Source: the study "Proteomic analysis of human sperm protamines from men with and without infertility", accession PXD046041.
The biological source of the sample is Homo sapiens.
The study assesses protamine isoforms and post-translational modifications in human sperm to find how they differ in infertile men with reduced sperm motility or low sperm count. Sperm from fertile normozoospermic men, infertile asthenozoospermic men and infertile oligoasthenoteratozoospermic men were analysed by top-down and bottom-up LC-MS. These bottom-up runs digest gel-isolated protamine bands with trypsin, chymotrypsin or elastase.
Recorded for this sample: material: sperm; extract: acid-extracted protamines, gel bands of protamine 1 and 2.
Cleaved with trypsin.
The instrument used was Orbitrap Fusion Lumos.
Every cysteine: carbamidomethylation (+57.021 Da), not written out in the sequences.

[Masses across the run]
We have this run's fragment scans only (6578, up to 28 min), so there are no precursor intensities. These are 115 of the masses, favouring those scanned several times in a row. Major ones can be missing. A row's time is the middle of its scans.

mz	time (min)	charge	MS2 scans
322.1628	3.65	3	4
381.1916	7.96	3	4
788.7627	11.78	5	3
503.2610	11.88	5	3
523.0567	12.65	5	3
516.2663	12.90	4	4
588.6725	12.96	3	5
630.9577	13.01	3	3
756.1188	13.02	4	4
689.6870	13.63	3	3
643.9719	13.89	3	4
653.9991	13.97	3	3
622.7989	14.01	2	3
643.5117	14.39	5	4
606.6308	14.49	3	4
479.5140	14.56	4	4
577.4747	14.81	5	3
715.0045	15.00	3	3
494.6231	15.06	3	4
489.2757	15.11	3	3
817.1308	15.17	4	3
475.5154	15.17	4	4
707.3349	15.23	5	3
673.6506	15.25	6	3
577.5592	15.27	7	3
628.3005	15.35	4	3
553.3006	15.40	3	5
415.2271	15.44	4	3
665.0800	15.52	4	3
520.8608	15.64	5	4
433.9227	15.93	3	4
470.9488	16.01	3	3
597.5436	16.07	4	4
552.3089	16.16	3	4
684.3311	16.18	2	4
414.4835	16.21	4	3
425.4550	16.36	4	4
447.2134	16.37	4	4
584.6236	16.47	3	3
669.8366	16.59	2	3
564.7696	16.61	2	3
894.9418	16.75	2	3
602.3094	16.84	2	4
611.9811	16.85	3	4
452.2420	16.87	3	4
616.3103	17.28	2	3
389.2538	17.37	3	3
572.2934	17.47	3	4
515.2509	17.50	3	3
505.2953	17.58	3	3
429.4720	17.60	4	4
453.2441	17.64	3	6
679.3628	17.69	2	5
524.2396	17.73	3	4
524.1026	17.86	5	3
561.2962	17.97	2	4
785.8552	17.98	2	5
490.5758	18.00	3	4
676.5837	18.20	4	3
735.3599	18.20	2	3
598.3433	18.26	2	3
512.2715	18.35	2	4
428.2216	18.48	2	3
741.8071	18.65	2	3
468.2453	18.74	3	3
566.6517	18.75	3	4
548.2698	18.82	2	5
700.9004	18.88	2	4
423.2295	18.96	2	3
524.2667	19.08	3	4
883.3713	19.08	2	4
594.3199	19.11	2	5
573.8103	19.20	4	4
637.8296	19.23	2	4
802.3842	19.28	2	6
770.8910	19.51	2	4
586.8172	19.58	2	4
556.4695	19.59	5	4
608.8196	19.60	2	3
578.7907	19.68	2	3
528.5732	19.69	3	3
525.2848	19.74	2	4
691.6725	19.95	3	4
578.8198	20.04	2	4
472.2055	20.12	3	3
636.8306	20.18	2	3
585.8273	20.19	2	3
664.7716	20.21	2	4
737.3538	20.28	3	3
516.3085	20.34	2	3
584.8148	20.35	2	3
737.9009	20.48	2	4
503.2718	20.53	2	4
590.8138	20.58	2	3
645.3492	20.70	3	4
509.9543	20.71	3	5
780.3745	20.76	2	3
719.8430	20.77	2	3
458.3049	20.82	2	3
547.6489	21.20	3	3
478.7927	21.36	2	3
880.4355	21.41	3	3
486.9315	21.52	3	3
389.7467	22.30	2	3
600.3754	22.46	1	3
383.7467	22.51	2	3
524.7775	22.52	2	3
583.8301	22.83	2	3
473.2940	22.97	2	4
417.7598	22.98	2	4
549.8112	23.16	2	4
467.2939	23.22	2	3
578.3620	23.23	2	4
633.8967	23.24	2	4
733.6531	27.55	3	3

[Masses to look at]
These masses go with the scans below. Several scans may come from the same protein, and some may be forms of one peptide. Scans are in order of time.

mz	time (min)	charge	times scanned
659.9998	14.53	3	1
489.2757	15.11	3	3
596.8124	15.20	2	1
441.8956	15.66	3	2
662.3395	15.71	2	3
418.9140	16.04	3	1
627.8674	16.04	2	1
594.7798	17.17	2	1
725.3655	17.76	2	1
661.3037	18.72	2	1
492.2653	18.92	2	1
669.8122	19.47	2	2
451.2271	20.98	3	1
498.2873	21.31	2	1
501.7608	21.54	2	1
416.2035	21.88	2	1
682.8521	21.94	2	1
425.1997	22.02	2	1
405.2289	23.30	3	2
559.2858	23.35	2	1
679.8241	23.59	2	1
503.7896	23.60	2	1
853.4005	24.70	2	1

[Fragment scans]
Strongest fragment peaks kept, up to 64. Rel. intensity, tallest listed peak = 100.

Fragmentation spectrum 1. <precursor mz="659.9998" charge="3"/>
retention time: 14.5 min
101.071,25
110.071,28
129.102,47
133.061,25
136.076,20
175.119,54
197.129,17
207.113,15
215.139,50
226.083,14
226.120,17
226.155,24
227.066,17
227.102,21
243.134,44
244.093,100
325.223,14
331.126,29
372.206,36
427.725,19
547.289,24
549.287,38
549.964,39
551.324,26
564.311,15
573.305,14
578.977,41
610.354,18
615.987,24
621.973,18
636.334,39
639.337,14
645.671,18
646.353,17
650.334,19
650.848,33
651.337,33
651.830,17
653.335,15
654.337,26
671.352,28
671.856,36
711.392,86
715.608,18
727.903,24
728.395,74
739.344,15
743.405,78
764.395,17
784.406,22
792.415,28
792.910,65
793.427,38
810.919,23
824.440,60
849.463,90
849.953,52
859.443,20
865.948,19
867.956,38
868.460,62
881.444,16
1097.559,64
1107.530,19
What each peak is: 175.119 (y1), 547.289 (y4), 646.353 (y5), 743.405 (y6), 372.206 (y6++), 1097.559 (y9), 549.287 (y9++), 711.392 (y12++), 824.440 (y14++), 549.964 (y14+++), 867.956 (y15++), 578.977 (y15+++), 244.093 (b2), 331.126 (b3), 881.444 (b8), 1107.530 (b10), 427.725 (y7-NH3++), 859.443 (y15-NH3++), 226.083 (b2-H2O), 227.066 (b2-NH3), 325.223 (internal-PKV), 101.071 (imm. Q), 868.460 (y15++ iso1)
Interpretation: DQSPEPKVPEQPVKEDR
Assignment confidence: 99%
Source protein: A-kinase anchor protein 3 (AKAP3, O75969)

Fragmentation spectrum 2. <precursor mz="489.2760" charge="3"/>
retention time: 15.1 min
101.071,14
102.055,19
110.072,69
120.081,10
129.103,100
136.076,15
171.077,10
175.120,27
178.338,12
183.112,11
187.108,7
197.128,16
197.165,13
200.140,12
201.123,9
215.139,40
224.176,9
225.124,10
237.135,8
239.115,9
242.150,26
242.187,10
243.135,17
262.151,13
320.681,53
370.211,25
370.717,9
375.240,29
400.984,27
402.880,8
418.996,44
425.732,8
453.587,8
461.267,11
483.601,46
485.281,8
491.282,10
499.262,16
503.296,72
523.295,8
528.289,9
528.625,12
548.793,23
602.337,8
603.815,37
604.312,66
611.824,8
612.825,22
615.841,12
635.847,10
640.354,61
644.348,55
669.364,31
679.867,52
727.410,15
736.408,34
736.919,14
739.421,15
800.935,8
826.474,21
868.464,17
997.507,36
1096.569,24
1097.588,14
What each peak is: 175.120 (y1), 262.151 (y2), 375.240 (y3), 503.296 (y4), 640.354 (y5), 320.681 (y5++), 739.421 (y6), 370.211 (y6++), 868.464 (y7), 997.507 (y8), 499.262 (y8++), 1096.569 (y9), 548.793 (y9++), 612.825 (y10++), 669.364 (y11++), 242.187 (b2), 727.410 (b6), 826.474 (b7), 485.281 (y4-H2O), 425.732 (y7-H2O++), 603.815 (y10-H2O++), 604.312 (y10-NH3++), 224.176 (b2-H2O), 483.601 (parent-NH3+++), 183.112 (internal-LS-H2O), 201.123 (internal-LS), 237.135 (internal-VH), 242.150 (internal-LQ), 101.071 (imm. Q), 102.055 (imm. E), 110.072 (imm. H)
Interpretation: KLQVEEVHQLSR
Assignment confidence: 99%
Source protein: Diablo IAP-binding mitochondrial protein (DIABLO, Q9NR28)

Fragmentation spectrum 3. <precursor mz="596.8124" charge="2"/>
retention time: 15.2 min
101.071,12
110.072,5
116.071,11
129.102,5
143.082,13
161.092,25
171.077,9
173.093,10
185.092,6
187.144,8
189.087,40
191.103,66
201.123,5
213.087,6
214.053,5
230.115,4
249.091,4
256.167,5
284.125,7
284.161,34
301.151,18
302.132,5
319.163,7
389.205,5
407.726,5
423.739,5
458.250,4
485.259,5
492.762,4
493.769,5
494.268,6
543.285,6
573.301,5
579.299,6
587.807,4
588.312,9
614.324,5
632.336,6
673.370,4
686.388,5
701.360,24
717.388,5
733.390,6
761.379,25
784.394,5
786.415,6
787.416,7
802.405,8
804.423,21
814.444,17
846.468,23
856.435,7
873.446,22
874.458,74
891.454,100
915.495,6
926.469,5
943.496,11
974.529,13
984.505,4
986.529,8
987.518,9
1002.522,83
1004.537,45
What each peak is: 191.103 (y2), 319.163 (y3), 717.388 (y6), 804.423 (y7), 891.454 (y8), 1004.537 (y9), 189.087 (b2), 389.205 (b4), 632.336 (b6), 761.379 (b7), 874.458 (b8), 1002.522 (b9), 173.093 (y2-H2O), 301.151 (y3-H2O), 302.132 (y3-NH3), 786.415 (y7-H2O), 873.446 (y8-H2O), 986.529 (y9-H2O), 987.518 (y9-NH3), 493.769 (y9-H2O++), 171.077 (b2-H2O), 284.161 (b3-H2O), 614.324 (b6-H2O), 984.505 (b9-H2O), 492.762 (b9-H2O++), 161.092 (a2), 846.468 (a8), 974.529 (a9), 587.807 (parent-H2O++), 201.123 (internal-IS), 230.115 (internal-QT), 101.071 (imm. Q), 494.268 (y9-H2O++ iso1)
Interpretation: STISSREIQTA
Assignment confidence: 99%
Source protein: Histone H2B type 1-A (H2BC1, Q96A08)

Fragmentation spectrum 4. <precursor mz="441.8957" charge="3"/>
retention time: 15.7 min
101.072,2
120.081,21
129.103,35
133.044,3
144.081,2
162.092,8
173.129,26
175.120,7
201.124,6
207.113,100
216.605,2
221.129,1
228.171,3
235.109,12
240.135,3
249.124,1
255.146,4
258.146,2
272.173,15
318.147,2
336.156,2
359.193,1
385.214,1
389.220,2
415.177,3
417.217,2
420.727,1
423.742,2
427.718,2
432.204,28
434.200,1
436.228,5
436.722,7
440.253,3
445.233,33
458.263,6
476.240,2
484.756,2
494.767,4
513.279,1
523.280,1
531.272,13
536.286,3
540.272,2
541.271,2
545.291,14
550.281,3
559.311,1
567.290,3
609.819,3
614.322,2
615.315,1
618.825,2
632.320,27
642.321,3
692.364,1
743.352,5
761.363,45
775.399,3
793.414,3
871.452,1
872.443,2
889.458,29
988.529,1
What each peak is: 175.120 (y1), 272.173 (y2), 432.204 (y3), 216.605 (y3++), 531.272 (y4), 632.320 (y5), 761.363 (y6), 889.458 (y7), 445.233 (y7++), 988.529 (y8), 494.767 (y8++), 545.291 (y9++), 618.825 (y10++), 235.109 (b2), 336.156 (b3), 692.364 (b6), 793.414 (b7), 255.146 (y2-NH3), 415.177 (y3-NH3), 743.352 (y6-H2O), 871.452 (y7-H2O), 436.722 (y7-NH3++), 536.286 (y9-H2O++), 609.819 (y10-H2O++), 318.147 (b3-H2O), 417.217 (b4-H2O), 775.399 (b7-H2O), 207.113 (a2), 173.129 (internal-TV-CO), 201.124 (internal-TV), 221.129 (internal-FT-CO), 228.171 (internal-VK), 240.135 (internal-KE-H2O), 249.124 (internal-FT), 258.146 (internal-KE), 359.193 (internal-KET), 458.263 (internal-TVKE), 120.081 (imm. F), 133.044 (imm. C(cam))
Interpretation: SFTVKETVCPR
Assignment confidence: 99%
Source protein: Cathelicidin antimicrobial peptide (CAMP, P49913)

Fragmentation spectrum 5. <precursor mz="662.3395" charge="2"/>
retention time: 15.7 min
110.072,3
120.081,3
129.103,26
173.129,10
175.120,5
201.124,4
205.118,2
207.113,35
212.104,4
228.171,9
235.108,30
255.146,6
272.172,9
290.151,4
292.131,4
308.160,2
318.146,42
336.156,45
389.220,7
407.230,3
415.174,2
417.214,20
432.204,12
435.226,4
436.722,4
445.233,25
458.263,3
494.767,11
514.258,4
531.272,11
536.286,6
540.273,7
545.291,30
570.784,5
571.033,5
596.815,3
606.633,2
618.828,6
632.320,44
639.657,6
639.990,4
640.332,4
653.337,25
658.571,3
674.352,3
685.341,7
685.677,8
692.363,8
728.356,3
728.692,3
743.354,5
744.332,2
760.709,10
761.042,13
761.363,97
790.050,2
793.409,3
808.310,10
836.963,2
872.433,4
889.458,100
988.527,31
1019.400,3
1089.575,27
Same neutral mass as scan 4, at another charge and at about the same time. Shared peaks include scan 4's y5, y6, y7, y7++, y8, y8++, y9++ and y10++.
What each peak is: 175.120 (y1), 272.172 (y2), 432.204 (y3), 531.272 (y4), 632.320 (y5), 761.363 (y6), 889.458 (y7), 445.233 (y7++), 988.527 (y8), 494.767 (y8++), 1089.575 (y9), 545.291 (y9++), 618.828 (y10++), 235.108 (b2), 336.156 (b3), 435.226 (b4), 692.363 (b6), 793.409 (b7), 255.146 (y2-NH3), 415.174 (y3-NH3), 743.354 (y6-H2O), 744.332 (y6-NH3), 872.433 (y7-NH3), 436.722 (y7-NH3++), 536.286 (y9-H2O++), 318.146 (b3-H2O), 417.214 (b4-H2O), 674.352 (b6-H2O), 207.113 (a2), 308.160 (a3), 407.230 (a4), 653.337 (parent-H2O++), 173.129 (internal-TV-CO), 201.124 (internal-TV), 228.171 (internal-VK), 458.263 (internal-TVKE), 120.081 (imm. F)
Interpretation: SFTVKETVCPR
Assignment confidence: 99%
Source protein: Cathelicidin antimicrobial peptide (CAMP, P49913)

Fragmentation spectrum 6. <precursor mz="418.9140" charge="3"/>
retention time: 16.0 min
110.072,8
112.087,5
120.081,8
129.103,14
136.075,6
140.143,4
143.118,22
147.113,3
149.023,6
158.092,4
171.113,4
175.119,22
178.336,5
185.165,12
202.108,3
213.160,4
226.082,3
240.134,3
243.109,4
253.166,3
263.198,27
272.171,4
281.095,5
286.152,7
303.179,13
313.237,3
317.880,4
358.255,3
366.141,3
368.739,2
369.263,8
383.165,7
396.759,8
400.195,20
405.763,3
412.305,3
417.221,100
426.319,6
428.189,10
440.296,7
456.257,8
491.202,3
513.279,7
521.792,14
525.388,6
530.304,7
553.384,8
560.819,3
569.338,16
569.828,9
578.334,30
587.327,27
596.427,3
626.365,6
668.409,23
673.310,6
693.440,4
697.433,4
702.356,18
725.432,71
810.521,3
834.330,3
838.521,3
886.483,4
What each peak is: 175.119 (y1), 303.179 (y2), 417.221 (y3), 530.304 (y4), 587.327 (y5), 702.356 (y6), 886.483 (y8), 521.792 (y9++), 578.334 (y10++), 213.160 (b2), 369.263 (b3), 440.296 (b4), 553.384 (b5), 668.409 (b6), 725.432 (b7), 838.521 (b8), 158.092 (y1-NH3), 286.152 (y2-NH3), 400.195 (y3-NH3), 513.279 (y4-NH3), 569.828 (y10-NH3++), 185.165 (a2), 412.305 (a4), 525.388 (a5), 697.433 (a7), 810.521 (a8), 143.118 (internal-GI-CO), 171.113 (internal-GI), 243.109 (internal-NQ), 456.257 (internal-RAID), 112.087 (imm. R-NH3)
Interpretation: VLRAIDGINQR
Assignment confidence: 99%
Source protein: Cathelicidin antimicrobial peptide (CAMP, P49913)

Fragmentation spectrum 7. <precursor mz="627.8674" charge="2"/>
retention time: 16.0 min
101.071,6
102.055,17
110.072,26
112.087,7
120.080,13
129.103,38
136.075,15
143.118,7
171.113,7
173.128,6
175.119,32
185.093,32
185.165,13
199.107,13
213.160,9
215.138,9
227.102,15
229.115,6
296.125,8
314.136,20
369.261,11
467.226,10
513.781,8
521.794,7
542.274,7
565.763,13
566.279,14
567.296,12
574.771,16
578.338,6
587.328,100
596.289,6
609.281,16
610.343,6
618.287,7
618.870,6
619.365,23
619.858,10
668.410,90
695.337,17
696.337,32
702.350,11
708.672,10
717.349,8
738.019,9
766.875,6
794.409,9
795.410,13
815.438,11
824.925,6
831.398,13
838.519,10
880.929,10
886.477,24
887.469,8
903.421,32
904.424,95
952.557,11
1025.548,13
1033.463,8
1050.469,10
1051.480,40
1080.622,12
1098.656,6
Same neutral mass as scan 6, at another charge and at about the same time. Recurring here: that scan's b6, b8, y1, y5, y6, y8, y9++ and y10++.
What each peak is: 175.119 (y1), 587.328 (y5), 702.350 (y6), 815.438 (y7), 886.477 (y8), 521.794 (y9++), 578.338 (y10++), 213.160 (b2), 369.261 (b3), 668.410 (b6), 838.519 (b8), 952.557 (b9), 1080.622 (b10), 1025.548 (y9-NH3), 185.165 (a2), 618.870 (parent-H2O++), 619.365 (parent-NH3++), 101.071 (imm. Q), 112.087 (imm. R-NH3)
Interpretation: VLRAIDGINQR
Assignment confidence: 99%
Source protein: Cathelicidin antimicrobial peptide (CAMP, P49913)

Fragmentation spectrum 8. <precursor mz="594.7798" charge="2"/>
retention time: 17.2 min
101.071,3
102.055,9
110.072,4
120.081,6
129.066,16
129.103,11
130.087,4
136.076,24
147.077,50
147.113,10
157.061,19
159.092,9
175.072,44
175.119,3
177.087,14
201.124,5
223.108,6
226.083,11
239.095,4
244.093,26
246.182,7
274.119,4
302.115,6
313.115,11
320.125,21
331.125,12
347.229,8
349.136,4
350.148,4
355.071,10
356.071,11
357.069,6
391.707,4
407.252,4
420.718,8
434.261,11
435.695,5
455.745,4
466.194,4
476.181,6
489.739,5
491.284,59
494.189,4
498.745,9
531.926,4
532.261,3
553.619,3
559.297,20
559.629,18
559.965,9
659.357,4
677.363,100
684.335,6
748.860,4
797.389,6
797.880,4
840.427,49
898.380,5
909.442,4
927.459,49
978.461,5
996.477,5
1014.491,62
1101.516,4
What each peak is: 147.113 (y1), 246.182 (y2), 347.229 (y3), 434.261 (y4), 491.284 (y5), 677.363 (y6), 840.427 (y7), 420.718 (y7++), 927.459 (y8), 1014.491 (y9), 1101.516 (y10), 175.072 (b2), 349.136 (b4), 129.103 (y1-H2O), 130.087 (y1-NH3), 659.357 (y6-H2O), 909.442 (y8-H2O), 996.477 (y9-H2O), 498.745 (y9-H2O++), 157.061 (b2-H2O), 244.093 (b3-H2O), 331.125 (b4-H2O), 494.189 (b5-H2O), 147.077 (a2), 201.124 (internal-TV), 350.148 (internal-YW), 136.076 (imm. Y), 159.092 (imm. W)
Interpretation: SSSSYWGSTVK
Assignment confidence: 99%
Source protein: Chymotrypsin-like elastase family member 1 (CELA1, Q9UNI1)

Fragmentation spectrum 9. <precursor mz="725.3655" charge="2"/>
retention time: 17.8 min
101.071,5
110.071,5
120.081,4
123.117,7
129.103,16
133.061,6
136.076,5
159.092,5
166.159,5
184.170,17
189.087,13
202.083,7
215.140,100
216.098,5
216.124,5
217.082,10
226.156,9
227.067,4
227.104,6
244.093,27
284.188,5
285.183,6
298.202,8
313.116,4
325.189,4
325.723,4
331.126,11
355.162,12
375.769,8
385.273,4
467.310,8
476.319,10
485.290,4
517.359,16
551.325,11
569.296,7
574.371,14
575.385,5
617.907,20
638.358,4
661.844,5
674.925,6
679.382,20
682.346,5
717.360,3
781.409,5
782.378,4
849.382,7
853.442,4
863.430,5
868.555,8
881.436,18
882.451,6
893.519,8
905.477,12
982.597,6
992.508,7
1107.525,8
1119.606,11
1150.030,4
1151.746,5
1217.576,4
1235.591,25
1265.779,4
Relative to scan 1, the neutral mass is about 528.26 Da lighter. Recurring here: that scan's b2, b3, b8 and b10. Moved by the same mass: that scan's y6 to 215.140 (y2 here), y9 to 569.296 (y5 here).
What each peak is: 215.140 (y2), 569.296 (y5), 893.519 (y8), 1119.606 (y10), 244.093 (b2), 331.126 (b3), 782.378 (b7), 881.436 (b8), 1107.525 (b10), 1235.591 (b11), 325.189 (y3-H2O), 227.067 (b2-NH3), 313.116 (b3-H2O), 863.430 (b8-H2O), 1217.576 (b11-H2O), 216.098 (a2), 853.442 (a8), 355.162 (internal-PEQ), 679.382 (internal-PKVPEQ), 101.071 (imm. Q)
Interpretation: DQSPEPKVPEQPV
Assignment confidence: 99%
Source protein: A-kinase anchor protein 3 (AKAP3, O75969)

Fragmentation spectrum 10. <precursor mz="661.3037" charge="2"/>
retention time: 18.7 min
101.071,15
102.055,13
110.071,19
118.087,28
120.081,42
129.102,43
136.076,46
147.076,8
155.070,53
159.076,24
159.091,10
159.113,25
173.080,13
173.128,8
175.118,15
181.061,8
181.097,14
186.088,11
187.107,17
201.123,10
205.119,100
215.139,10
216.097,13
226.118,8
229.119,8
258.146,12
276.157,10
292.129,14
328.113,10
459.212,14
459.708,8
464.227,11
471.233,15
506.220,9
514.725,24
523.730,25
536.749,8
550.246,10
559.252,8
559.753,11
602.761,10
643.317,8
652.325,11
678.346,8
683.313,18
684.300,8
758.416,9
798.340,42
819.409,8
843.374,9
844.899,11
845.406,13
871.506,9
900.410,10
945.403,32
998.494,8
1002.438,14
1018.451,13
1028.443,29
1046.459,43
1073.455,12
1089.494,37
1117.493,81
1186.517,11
What each peak is: 118.087 (y1), 205.119 (y2), 276.157 (y3), 186.088 (b2), 471.233 (b4), 683.313 (b6), 798.340 (b7), 945.403 (b8), 1046.459 (b9), 523.730 (b9++), 1117.493 (b10), 559.252 (b10++), 602.761 (b11++), 187.107 (y2-H2O), 258.146 (y3-H2O), 1028.443 (b9-H2O), 514.725 (b9-H2O++), 550.246 (b10-H2O++), 1186.517 (b11-H2O), 1089.494 (a10), 159.076 (internal-AS), 328.113 (internal-PDD), 101.071 (imm. Q), 102.055 (imm. E), 120.081 (imm. F)
Interpretation: GQERPDDFTASV
Assignment confidence: 99%
Source protein: A-kinase anchor protein 3 (AKAP3, O75969)

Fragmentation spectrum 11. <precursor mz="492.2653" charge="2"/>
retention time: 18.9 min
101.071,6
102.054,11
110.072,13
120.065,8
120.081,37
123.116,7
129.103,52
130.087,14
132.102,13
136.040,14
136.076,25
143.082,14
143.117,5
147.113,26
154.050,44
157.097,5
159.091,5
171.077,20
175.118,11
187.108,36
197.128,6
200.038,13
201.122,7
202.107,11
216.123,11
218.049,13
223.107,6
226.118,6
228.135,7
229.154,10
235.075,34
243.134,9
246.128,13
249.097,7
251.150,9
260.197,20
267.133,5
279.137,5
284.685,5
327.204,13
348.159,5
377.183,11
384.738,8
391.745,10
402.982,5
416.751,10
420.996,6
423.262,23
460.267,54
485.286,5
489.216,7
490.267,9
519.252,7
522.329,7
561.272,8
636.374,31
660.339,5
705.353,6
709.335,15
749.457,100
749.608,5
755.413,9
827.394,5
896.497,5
What each peak is: 147.113 (y1), 260.197 (y2), 423.262 (y3), 522.329 (y4), 636.374 (y5), 749.457 (y6), 896.497 (y7), 235.075 (b2), 348.159 (b3), 561.272 (b5), 129.103 (y1-H2O), 130.087 (y1-NH3), 171.077 (b2-CH4SO), 660.339 (b6-CH4SO), 460.267 (parent-CH4SO++), 327.204 (internal-LNV), 377.183 (internal-NVY), 490.267 (internal-LNVY), 136.076 (imm. Y)
Interpretation: SM(ox)LNVYLK
Assignment confidence: 99%
Source protein: Cytochrome c oxidase subunit 6A1, mitochondrial (COX6A1, P12074)

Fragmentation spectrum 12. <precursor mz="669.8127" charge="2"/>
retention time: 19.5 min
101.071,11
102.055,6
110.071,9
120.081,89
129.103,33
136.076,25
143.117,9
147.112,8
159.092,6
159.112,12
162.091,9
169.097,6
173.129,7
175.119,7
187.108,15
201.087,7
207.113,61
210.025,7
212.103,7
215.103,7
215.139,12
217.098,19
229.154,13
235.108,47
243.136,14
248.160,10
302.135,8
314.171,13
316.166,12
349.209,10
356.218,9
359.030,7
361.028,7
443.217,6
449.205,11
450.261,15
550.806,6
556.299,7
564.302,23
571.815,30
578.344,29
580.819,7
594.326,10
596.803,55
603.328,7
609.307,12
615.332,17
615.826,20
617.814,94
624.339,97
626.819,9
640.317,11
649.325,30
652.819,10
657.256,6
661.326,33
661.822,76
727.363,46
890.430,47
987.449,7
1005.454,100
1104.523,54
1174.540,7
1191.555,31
What each peak is: 147.112 (y1), 248.160 (y2), 349.209 (y3), 450.261 (y4), 564.302 (y5), 727.363 (y6), 890.430 (y7), 1005.454 (y8), 1104.523 (y9), 1191.555 (y10), 235.108 (b2), 449.205 (b4), 129.103 (y1-H2O), 987.449 (y8-H2O), 1174.540 (y10-NH3), 217.098 (b2-H2O), 316.166 (b3-H2O), 207.113 (a2), 159.112 (internal-SV-CO), 169.097 (internal-SV-H2O), 187.108 (internal-SV), 215.103 (internal-VD), 302.135 (internal-SVD), 120.081 (imm. F), 136.076 (imm. Y)
Interpretation: FSVDYYNTTTK
Assignment confidence: 99%
Source protein: A-kinase anchor protein 3 (AKAP3, O75969)

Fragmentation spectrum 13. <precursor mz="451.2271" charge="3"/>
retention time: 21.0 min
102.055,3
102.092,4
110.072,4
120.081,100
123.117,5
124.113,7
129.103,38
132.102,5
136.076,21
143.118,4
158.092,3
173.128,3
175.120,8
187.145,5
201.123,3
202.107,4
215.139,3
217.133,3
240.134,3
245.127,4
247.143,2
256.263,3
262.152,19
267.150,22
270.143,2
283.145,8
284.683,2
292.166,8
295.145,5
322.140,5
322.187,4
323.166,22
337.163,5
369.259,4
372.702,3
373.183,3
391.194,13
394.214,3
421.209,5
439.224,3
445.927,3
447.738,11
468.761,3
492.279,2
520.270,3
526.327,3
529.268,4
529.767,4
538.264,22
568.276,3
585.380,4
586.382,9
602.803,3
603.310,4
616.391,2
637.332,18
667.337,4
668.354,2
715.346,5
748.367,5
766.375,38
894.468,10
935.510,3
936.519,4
What each peak is: 175.120 (y1), 262.152 (y2), 391.194 (y3), 538.264 (y4), 637.332 (y5), 766.375 (y6), 894.468 (y7), 447.738 (y7++), 529.268 (y8++), 602.803 (y9++), 295.145 (b2), 715.346 (b5), 158.092 (y1-NH3), 245.127 (y2-NH3), 373.183 (y3-H2O), 748.367 (y6-H2O), 439.224 (y7-NH3++), 520.270 (y8-H2O++), 267.150 (a2), 247.143 (internal-VF), 292.166 (internal-YK), 421.209 (internal-YKE), 568.276 (internal-FYKE), 102.055 (imm. E), 120.081 (imm. F), 136.076 (imm. Y), 529.767 (y8++ iso1), 603.310 (y9++ iso1)
Interpretation: FFYKEVFESR
Assignment confidence: 99%
Source protein: A-kinase anchor protein 3 (AKAP3, O75969)

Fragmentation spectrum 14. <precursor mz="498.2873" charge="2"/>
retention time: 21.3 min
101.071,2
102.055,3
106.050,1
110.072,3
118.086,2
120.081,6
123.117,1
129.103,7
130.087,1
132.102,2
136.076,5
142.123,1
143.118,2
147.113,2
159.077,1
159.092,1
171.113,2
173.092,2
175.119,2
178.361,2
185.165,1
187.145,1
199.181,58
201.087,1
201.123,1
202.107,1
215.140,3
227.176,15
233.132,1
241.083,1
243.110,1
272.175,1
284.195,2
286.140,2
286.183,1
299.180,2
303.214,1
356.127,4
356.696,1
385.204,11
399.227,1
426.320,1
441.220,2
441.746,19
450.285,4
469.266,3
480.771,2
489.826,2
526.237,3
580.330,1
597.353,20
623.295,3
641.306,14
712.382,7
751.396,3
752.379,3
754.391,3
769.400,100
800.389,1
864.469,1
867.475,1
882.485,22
What each peak is: 147.113 (y1), 303.214 (y2), 450.285 (y3), 597.353 (y4), 299.180 (y4++), 712.382 (y5), 356.696 (y5++), 769.400 (y6), 385.204 (y6++), 882.485 (y7), 441.746 (y7++), 227.176 (b2), 284.195 (b3), 399.227 (b4), 129.103 (y1-H2O), 130.087 (y1-NH3), 580.330 (y4-NH3), 751.396 (y6-H2O), 752.379 (y6-NH3), 864.469 (y7-H2O), 199.181 (a2), 143.118 (internal-LG-CO), 171.113 (internal-LG), 286.140 (internal-LGD), 120.081 (imm. F)
Interpretation: LLGDFFRK
Assignment confidence: 99%
Source protein: Cathelicidin antimicrobial peptide (CAMP, P49913)

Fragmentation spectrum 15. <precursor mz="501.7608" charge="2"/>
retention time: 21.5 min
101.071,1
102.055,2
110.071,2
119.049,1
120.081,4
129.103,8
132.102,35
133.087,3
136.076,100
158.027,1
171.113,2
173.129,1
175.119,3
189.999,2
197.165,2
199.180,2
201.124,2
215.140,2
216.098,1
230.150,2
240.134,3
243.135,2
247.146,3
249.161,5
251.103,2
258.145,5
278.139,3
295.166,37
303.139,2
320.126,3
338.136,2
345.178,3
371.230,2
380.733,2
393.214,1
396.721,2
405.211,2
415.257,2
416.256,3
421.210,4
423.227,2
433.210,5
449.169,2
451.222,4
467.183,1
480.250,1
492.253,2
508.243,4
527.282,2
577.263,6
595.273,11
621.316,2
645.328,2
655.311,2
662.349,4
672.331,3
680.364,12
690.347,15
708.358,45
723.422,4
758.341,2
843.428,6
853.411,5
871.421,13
What each peak is: 132.102 (y1), 295.166 (y2), 258.145 (b2), 345.178 (b3), 508.243 (b4), 595.273 (b5), 708.358 (b6), 871.421 (b7), 240.134 (b2-H2O), 577.263 (b5-H2O), 690.347 (b6-H2O), 853.411 (b7-H2O), 230.150 (a2), 480.250 (a4), 680.364 (a6), 843.428 (a7), 173.129 (internal-SI-CO), 201.124 (internal-SI), 251.103 (internal-SY), 320.126 (internal-SYS-H2O), 338.136 (internal-SYS), 451.222 (internal-SYSI), 102.055 (imm. E), 136.076 (imm. Y)
Interpretation: KESYSIYI
Assignment confidence: 99%
Source protein: Histone H2B type 1-A (H2BC1, Q96A08)

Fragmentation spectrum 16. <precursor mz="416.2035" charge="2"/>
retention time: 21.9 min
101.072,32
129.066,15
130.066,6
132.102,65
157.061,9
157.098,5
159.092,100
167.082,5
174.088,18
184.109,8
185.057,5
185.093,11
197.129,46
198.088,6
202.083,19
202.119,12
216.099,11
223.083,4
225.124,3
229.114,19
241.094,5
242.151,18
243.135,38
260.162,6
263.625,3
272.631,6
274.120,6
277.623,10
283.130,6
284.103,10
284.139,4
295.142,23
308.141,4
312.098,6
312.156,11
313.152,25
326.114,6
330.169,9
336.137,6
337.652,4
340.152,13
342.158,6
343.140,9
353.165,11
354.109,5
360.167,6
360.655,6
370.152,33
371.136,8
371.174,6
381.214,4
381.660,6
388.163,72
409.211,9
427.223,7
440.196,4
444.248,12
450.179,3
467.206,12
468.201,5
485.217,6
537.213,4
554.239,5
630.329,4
What each peak is: 132.102 (y1), 260.162 (y2), 444.248 (y4), 630.329 (y5), 202.083 (b2), 388.163 (b3), 485.217 (b4), 242.151 (y2-H2O), 243.135 (y2-NH3), 330.169 (y3-NH3), 427.223 (y4-NH3), 185.057 (b2-NH3), 370.152 (b3-H2O), 371.136 (b3-NH3), 467.206 (b4-H2O), 554.239 (b5-H2O), 174.088 (a2), 360.167 (a3), 157.098 (internal-PS-CO), 167.082 (internal-PS-H2O), 185.093 (internal-PS), 198.088 (internal-SQ-H2O), 216.099 (internal-SQ), 274.120 (internal-SW), 284.139 (internal-WP), 295.142 (internal-PSQ-H2O), 313.152 (internal-PSQ), 353.165 (internal-SWP-H2O), 371.174 (internal-SWP), 101.072 (imm. Q), 159.092 (imm. W)
Interpretation: NSWPSQI
Assignment confidence: 95%
Source protein: Chymotrypsin-like elastase family member 1 (CELA1, Q9UNI1)

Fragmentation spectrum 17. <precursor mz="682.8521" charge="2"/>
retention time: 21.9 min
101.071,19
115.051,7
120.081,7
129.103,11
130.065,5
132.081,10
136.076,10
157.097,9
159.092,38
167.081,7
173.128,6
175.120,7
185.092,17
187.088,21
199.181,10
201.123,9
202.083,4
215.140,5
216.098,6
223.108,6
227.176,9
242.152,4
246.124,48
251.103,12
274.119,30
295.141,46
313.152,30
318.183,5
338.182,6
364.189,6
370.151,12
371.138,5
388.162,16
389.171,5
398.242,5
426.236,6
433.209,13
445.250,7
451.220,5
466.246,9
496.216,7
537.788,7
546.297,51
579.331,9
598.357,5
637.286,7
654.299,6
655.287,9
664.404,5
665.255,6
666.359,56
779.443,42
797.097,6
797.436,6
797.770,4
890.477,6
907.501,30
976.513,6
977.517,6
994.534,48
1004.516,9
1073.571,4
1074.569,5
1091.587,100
What each peak is: 175.120 (y1), 338.182 (y2), 466.246 (y3), 579.331 (y4), 666.359 (y5), 779.443 (y6), 907.501 (y7), 994.534 (y8), 1091.587 (y9), 546.297 (y9++), 274.119 (b2), 890.477 (y7-NH3), 445.250 (y7-H2O++), 1073.571 (y9-H2O), 1074.569 (y9-NH3), 537.788 (y9-NH3++), 246.124 (a2), 157.097 (internal-PS-CO), 167.081 (internal-PS-H2O), 173.128 (internal-IS-CO), 185.092 (internal-PS), 201.123 (internal-IS), 216.098 (internal-SQ), 242.152 (internal-QI), 295.141 (internal-PSQ-H2O), 313.152 (internal-PSQ), 426.236 (internal-PSQI), 101.071 (imm. Q), 136.076 (imm. Y), 159.092 (imm. W)
Interpretation: SWPSQISLQYR
Assignment confidence: 99%
Source protein: Chymotrypsin-like elastase family member 1 (CELA1, Q9UNI1)

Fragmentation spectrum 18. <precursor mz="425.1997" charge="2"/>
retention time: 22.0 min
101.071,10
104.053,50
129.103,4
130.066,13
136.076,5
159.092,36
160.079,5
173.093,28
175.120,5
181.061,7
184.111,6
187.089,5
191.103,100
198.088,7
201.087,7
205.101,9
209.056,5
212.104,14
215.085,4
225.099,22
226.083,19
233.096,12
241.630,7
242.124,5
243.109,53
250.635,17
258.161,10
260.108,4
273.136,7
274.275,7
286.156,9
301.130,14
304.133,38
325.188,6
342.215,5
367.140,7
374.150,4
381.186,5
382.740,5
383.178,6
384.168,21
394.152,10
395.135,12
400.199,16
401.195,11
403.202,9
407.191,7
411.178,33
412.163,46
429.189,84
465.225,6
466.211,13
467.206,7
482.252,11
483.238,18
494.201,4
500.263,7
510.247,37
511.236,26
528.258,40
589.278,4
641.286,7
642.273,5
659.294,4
What each peak is: 191.103 (y2), 243.109 (b2), 429.189 (b3), 528.258 (b4), 659.294 (b5), 173.093 (y2-H2O), 304.133 (y3-H2O), 403.202 (y4-H2O), 589.278 (y5-H2O), 225.099 (b2-H2O), 226.083 (b2-NH3), 411.178 (b3-H2O), 412.163 (b3-NH3), 510.247 (b4-H2O), 511.236 (b4-NH3), 641.286 (b5-H2O), 642.273 (b5-NH3), 101.071 (a1), 401.195 (a3), 500.263 (a4), 205.101 (internal-MT-CO), 215.085 (internal-MT-H2O), 233.096 (internal-MT), 258.161 (internal-WV-CO), 273.136 (internal-NW-CO), 286.156 (internal-WV), 301.130 (internal-NW), 400.199 (internal-NWV), 104.053 (imm. M), 159.092 (imm. W)
Interpretation: QNWVMTA
Assignment confidence: 90%
Source protein: Chymotrypsin-like elastase family member 1 (CELA1, Q9UNI1)

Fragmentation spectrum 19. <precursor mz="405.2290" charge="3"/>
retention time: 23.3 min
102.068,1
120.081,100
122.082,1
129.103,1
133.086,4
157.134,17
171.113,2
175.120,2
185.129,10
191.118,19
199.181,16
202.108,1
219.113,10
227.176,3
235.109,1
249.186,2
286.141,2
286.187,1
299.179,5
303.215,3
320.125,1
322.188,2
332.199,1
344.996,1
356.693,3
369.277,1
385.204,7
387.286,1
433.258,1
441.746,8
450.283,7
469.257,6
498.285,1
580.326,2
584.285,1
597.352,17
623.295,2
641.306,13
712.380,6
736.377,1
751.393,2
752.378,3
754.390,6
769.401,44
Relative to scan 14, this peptide measures about 218.11 Da heavier. Shared peaks include scan 14's y3, y4, y4++, y5, y5++, y6, y6++ and y7++.
What each peak is: 303.215 (y2), 450.283 (y3), 597.352 (y4), 299.179 (y4++), 712.380 (y5), 356.693 (y5++), 769.401 (y6), 385.204 (y6++), 441.746 (y7++), 498.285 (y8++), 219.113 (b2), 332.199 (b3), 129.103 (y1-H2O), 286.187 (y2-NH3), 433.258 (y3-NH3), 580.326 (y4-NH3), 751.393 (y6-H2O), 752.378 (y6-NH3), 191.118 (a2), 157.134 (internal-AL-CO), 171.113 (internal-LG), 185.129 (internal-AL), 199.181 (internal-LL-CO), 227.176 (internal-LL), 286.141 (internal-LGD), 320.125 (internal-GDF), 120.081 (imm. F)
Interpretation: FALLGDFFRK
Assignment confidence: 99%
Source protein: Cathelicidin antimicrobial peptide (CAMP, P49913)

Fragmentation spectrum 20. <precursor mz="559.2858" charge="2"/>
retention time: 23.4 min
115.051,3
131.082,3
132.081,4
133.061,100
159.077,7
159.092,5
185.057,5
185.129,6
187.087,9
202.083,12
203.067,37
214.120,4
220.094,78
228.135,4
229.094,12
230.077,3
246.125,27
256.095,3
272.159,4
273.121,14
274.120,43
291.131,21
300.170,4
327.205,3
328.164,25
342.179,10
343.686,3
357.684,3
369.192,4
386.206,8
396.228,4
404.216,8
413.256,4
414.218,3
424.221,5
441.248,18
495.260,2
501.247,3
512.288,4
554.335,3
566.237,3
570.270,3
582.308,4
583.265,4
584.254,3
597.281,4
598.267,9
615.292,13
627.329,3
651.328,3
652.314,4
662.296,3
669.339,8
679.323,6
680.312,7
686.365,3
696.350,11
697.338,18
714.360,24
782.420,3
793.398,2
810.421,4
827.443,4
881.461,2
What each peak is: 133.061 (y1), 220.094 (y2), 291.131 (y3), 404.216 (y4), 274.120 (b2), 501.247 (b4), 615.292 (b5), 714.360 (b6), 827.443 (b7), 115.051 (y1-H2O), 202.083 (y2-H2O), 203.067 (y2-NH3), 273.121 (y3-H2O), 386.206 (y4-H2O), 369.192 (b3-H2O), 597.281 (b5-H2O), 598.267 (b5-NH3), 696.350 (b6-H2O), 697.338 (b6-NH3), 810.421 (b7-NH3), 881.461 (b8-NH3), 246.125 (a2), 686.365 (a6), 131.082 (internal-AS-CO), 159.077 (internal-AS), 185.129 (internal-IA), 214.120 (internal-NV), 228.135 (internal-IN), 229.094 (internal-NN), 300.170 (internal-WI), 327.205 (internal-NVI), 328.164 (internal-NNV), 342.179 (internal-INN), 414.218 (internal-WIN), 441.248 (internal-INNV), 159.092 (imm. W)
Interpretation: SWINNVIASN
Assignment confidence: 99%
Source protein: Chymotrypsin-like elastase family member 1 (CELA1, Q9UNI1)

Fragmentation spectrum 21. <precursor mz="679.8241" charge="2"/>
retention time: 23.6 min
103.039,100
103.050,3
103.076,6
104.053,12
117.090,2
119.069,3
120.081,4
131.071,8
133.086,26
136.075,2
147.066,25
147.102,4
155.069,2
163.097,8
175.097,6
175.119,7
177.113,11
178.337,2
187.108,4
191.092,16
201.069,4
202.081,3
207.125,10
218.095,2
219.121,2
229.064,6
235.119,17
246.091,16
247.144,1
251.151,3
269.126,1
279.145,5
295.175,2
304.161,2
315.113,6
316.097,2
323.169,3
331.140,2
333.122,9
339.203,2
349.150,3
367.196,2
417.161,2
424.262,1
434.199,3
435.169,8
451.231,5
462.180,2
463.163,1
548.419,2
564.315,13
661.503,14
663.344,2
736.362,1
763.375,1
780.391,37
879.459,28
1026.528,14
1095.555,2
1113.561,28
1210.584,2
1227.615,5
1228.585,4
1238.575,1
What each peak is: 175.119 (y1), 304.161 (y2), 451.231 (y3), 564.315 (y4), 780.391 (y6), 879.459 (y7), 1026.528 (y8), 1113.561 (y9), 246.091 (b2), 333.122 (b3), 434.199 (y3-NH3), 1095.555 (y9-H2O), 1210.584 (y10-NH3), 229.064 (b2-NH3), 315.113 (b3-H2O), 316.097 (b3-NH3), 462.180 (b4-H2O), 463.163 (b4-NH3), 218.095 (a2), 331.140 (internal-NSF-H2O), 349.150 (internal-NSF), 104.053 (imm. M), 120.081 (imm. F)
Interpretation: MNSFVTDIFER
Assignment confidence: 99%
Source protein: Histone H2B type 1-A (H2BC1, Q96A08)

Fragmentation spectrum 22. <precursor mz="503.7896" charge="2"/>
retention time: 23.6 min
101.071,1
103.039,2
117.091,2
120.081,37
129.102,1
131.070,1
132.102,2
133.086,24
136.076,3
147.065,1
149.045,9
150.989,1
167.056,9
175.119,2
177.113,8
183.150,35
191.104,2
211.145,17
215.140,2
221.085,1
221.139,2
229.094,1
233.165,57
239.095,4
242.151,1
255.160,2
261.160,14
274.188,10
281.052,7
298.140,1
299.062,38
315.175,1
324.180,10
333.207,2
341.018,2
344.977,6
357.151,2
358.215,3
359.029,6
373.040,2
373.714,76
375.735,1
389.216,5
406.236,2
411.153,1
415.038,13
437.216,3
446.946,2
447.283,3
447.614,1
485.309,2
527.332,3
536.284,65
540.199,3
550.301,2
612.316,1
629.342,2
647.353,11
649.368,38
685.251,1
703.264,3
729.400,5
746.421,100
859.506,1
What each peak is: 274.188 (y2), 389.216 (y3), 536.284 (y4), 649.368 (y5), 746.421 (y6), 373.714 (y6++), 859.506 (y7), 261.160 (b2), 358.215 (b3), 729.400 (y6-NH3), 233.165 (a2), 183.150 (internal-LP-CO), 211.145 (internal-LP), 629.342 (internal-PLFDR), 120.081 (imm. F)
Interpretation: FLPLFDRV
Assignment confidence: 99%
Source protein: 10 kDa heat shock protein, mitochondrial (HSPE1, P61604)

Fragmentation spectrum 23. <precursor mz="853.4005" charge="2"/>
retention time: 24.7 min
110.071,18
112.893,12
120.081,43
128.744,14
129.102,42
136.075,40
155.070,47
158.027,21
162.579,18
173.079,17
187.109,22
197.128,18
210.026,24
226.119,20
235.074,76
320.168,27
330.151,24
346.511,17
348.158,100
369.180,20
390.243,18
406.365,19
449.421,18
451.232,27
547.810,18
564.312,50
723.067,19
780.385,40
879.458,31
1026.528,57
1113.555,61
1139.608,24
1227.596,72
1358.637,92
Against scan 21, this peptide measures about 347.15 Da heavier. Recurring here: scan 21's y3, y4, y6, y7, y8 and y9.
What each peak is: 451.232 (y3), 564.312 (y4), 780.385 (y6), 879.458 (y7), 1026.528 (y8), 1113.555 (y9), 1227.596 (y10), 1358.637 (y11), 235.074 (b2), 348.158 (b3), 330.151 (b3-H2O), 120.081 (imm. F)
Interpretation: M(ox)SIMNSFVTDIFER
Assignment confidence: 99%
Source protein: Histone H2B type 1-A (H2BC1, Q96A08)

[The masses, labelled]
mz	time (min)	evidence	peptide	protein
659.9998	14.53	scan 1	DQSPEPKVPEQPVKEDR	AKAP3
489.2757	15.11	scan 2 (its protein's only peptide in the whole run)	KLQVEEVHQLSR	DIABLO (rests on one peptide)
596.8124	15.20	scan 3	STISSREIQTA	H2BC1
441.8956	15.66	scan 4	SFTVKETVCPR	CAMP
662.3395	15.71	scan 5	SFTVKETVCPR	CAMP
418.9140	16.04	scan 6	VLRAIDGINQR	CAMP
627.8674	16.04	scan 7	VLRAIDGINQR	CAMP
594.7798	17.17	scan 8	SSSSYWGSTVK	CELA1
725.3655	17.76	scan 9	DQSPEPKVPEQPV	AKAP3
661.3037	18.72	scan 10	GQERPDDFTASV	AKAP3
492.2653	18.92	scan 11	SM(ox)LNVYLK	COX6A1
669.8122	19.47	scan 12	FSVDYYNTTTK	AKAP3
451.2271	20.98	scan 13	FFYKEVFESR	AKAP3
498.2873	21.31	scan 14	LLGDFFRK	CAMP
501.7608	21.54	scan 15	KESYSIYI	H2BC1
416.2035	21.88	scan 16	NSWPSQI	CELA1
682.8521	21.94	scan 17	SWPSQISLQYR	CELA1
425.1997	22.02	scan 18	QNWVMTA	CELA1
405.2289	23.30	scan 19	FALLGDFFRK	CAMP
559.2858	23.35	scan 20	SWINNVIASN	CELA1
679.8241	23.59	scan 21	MNSFVTDIFER	H2BC1
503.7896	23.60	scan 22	FLPLFDRV	HSPE1
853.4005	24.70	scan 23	M(ox)SIMNSFVTDIFER	H2BC1

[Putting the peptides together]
- Scans 1, 9, 10, 12 and 13: 5 peptides of A-kinase anchor protein 3 (AKAP3, O75969). These scans cover residues 81-91, 240-249, 270-281 and 610-626 of its 853 residues.
- Scans 3, 15, 21 and 23: 4 peptides of Histone H2B type 1-A (H2BC1, Q96A08). These scans cover residues 36-43, 61-74 and 89-99 of its 127 residues.
- Scans 4, 5, 6, 7, 14 and 19: 4 peptides of Cathelicidin antimicrobial peptide (CAMP, P49913). These scans cover residues 39-49, 78-88 and 132-141 of its 170 residues.
- Scans 8, 16, 17, 18 and 20: 5 peptides of Chymotrypsin-like elastase family member 1 (CELA1, Q9UNI1). These scans cover residues 28-39, 55-61, 177-187 and 249-258 of its 258 residues.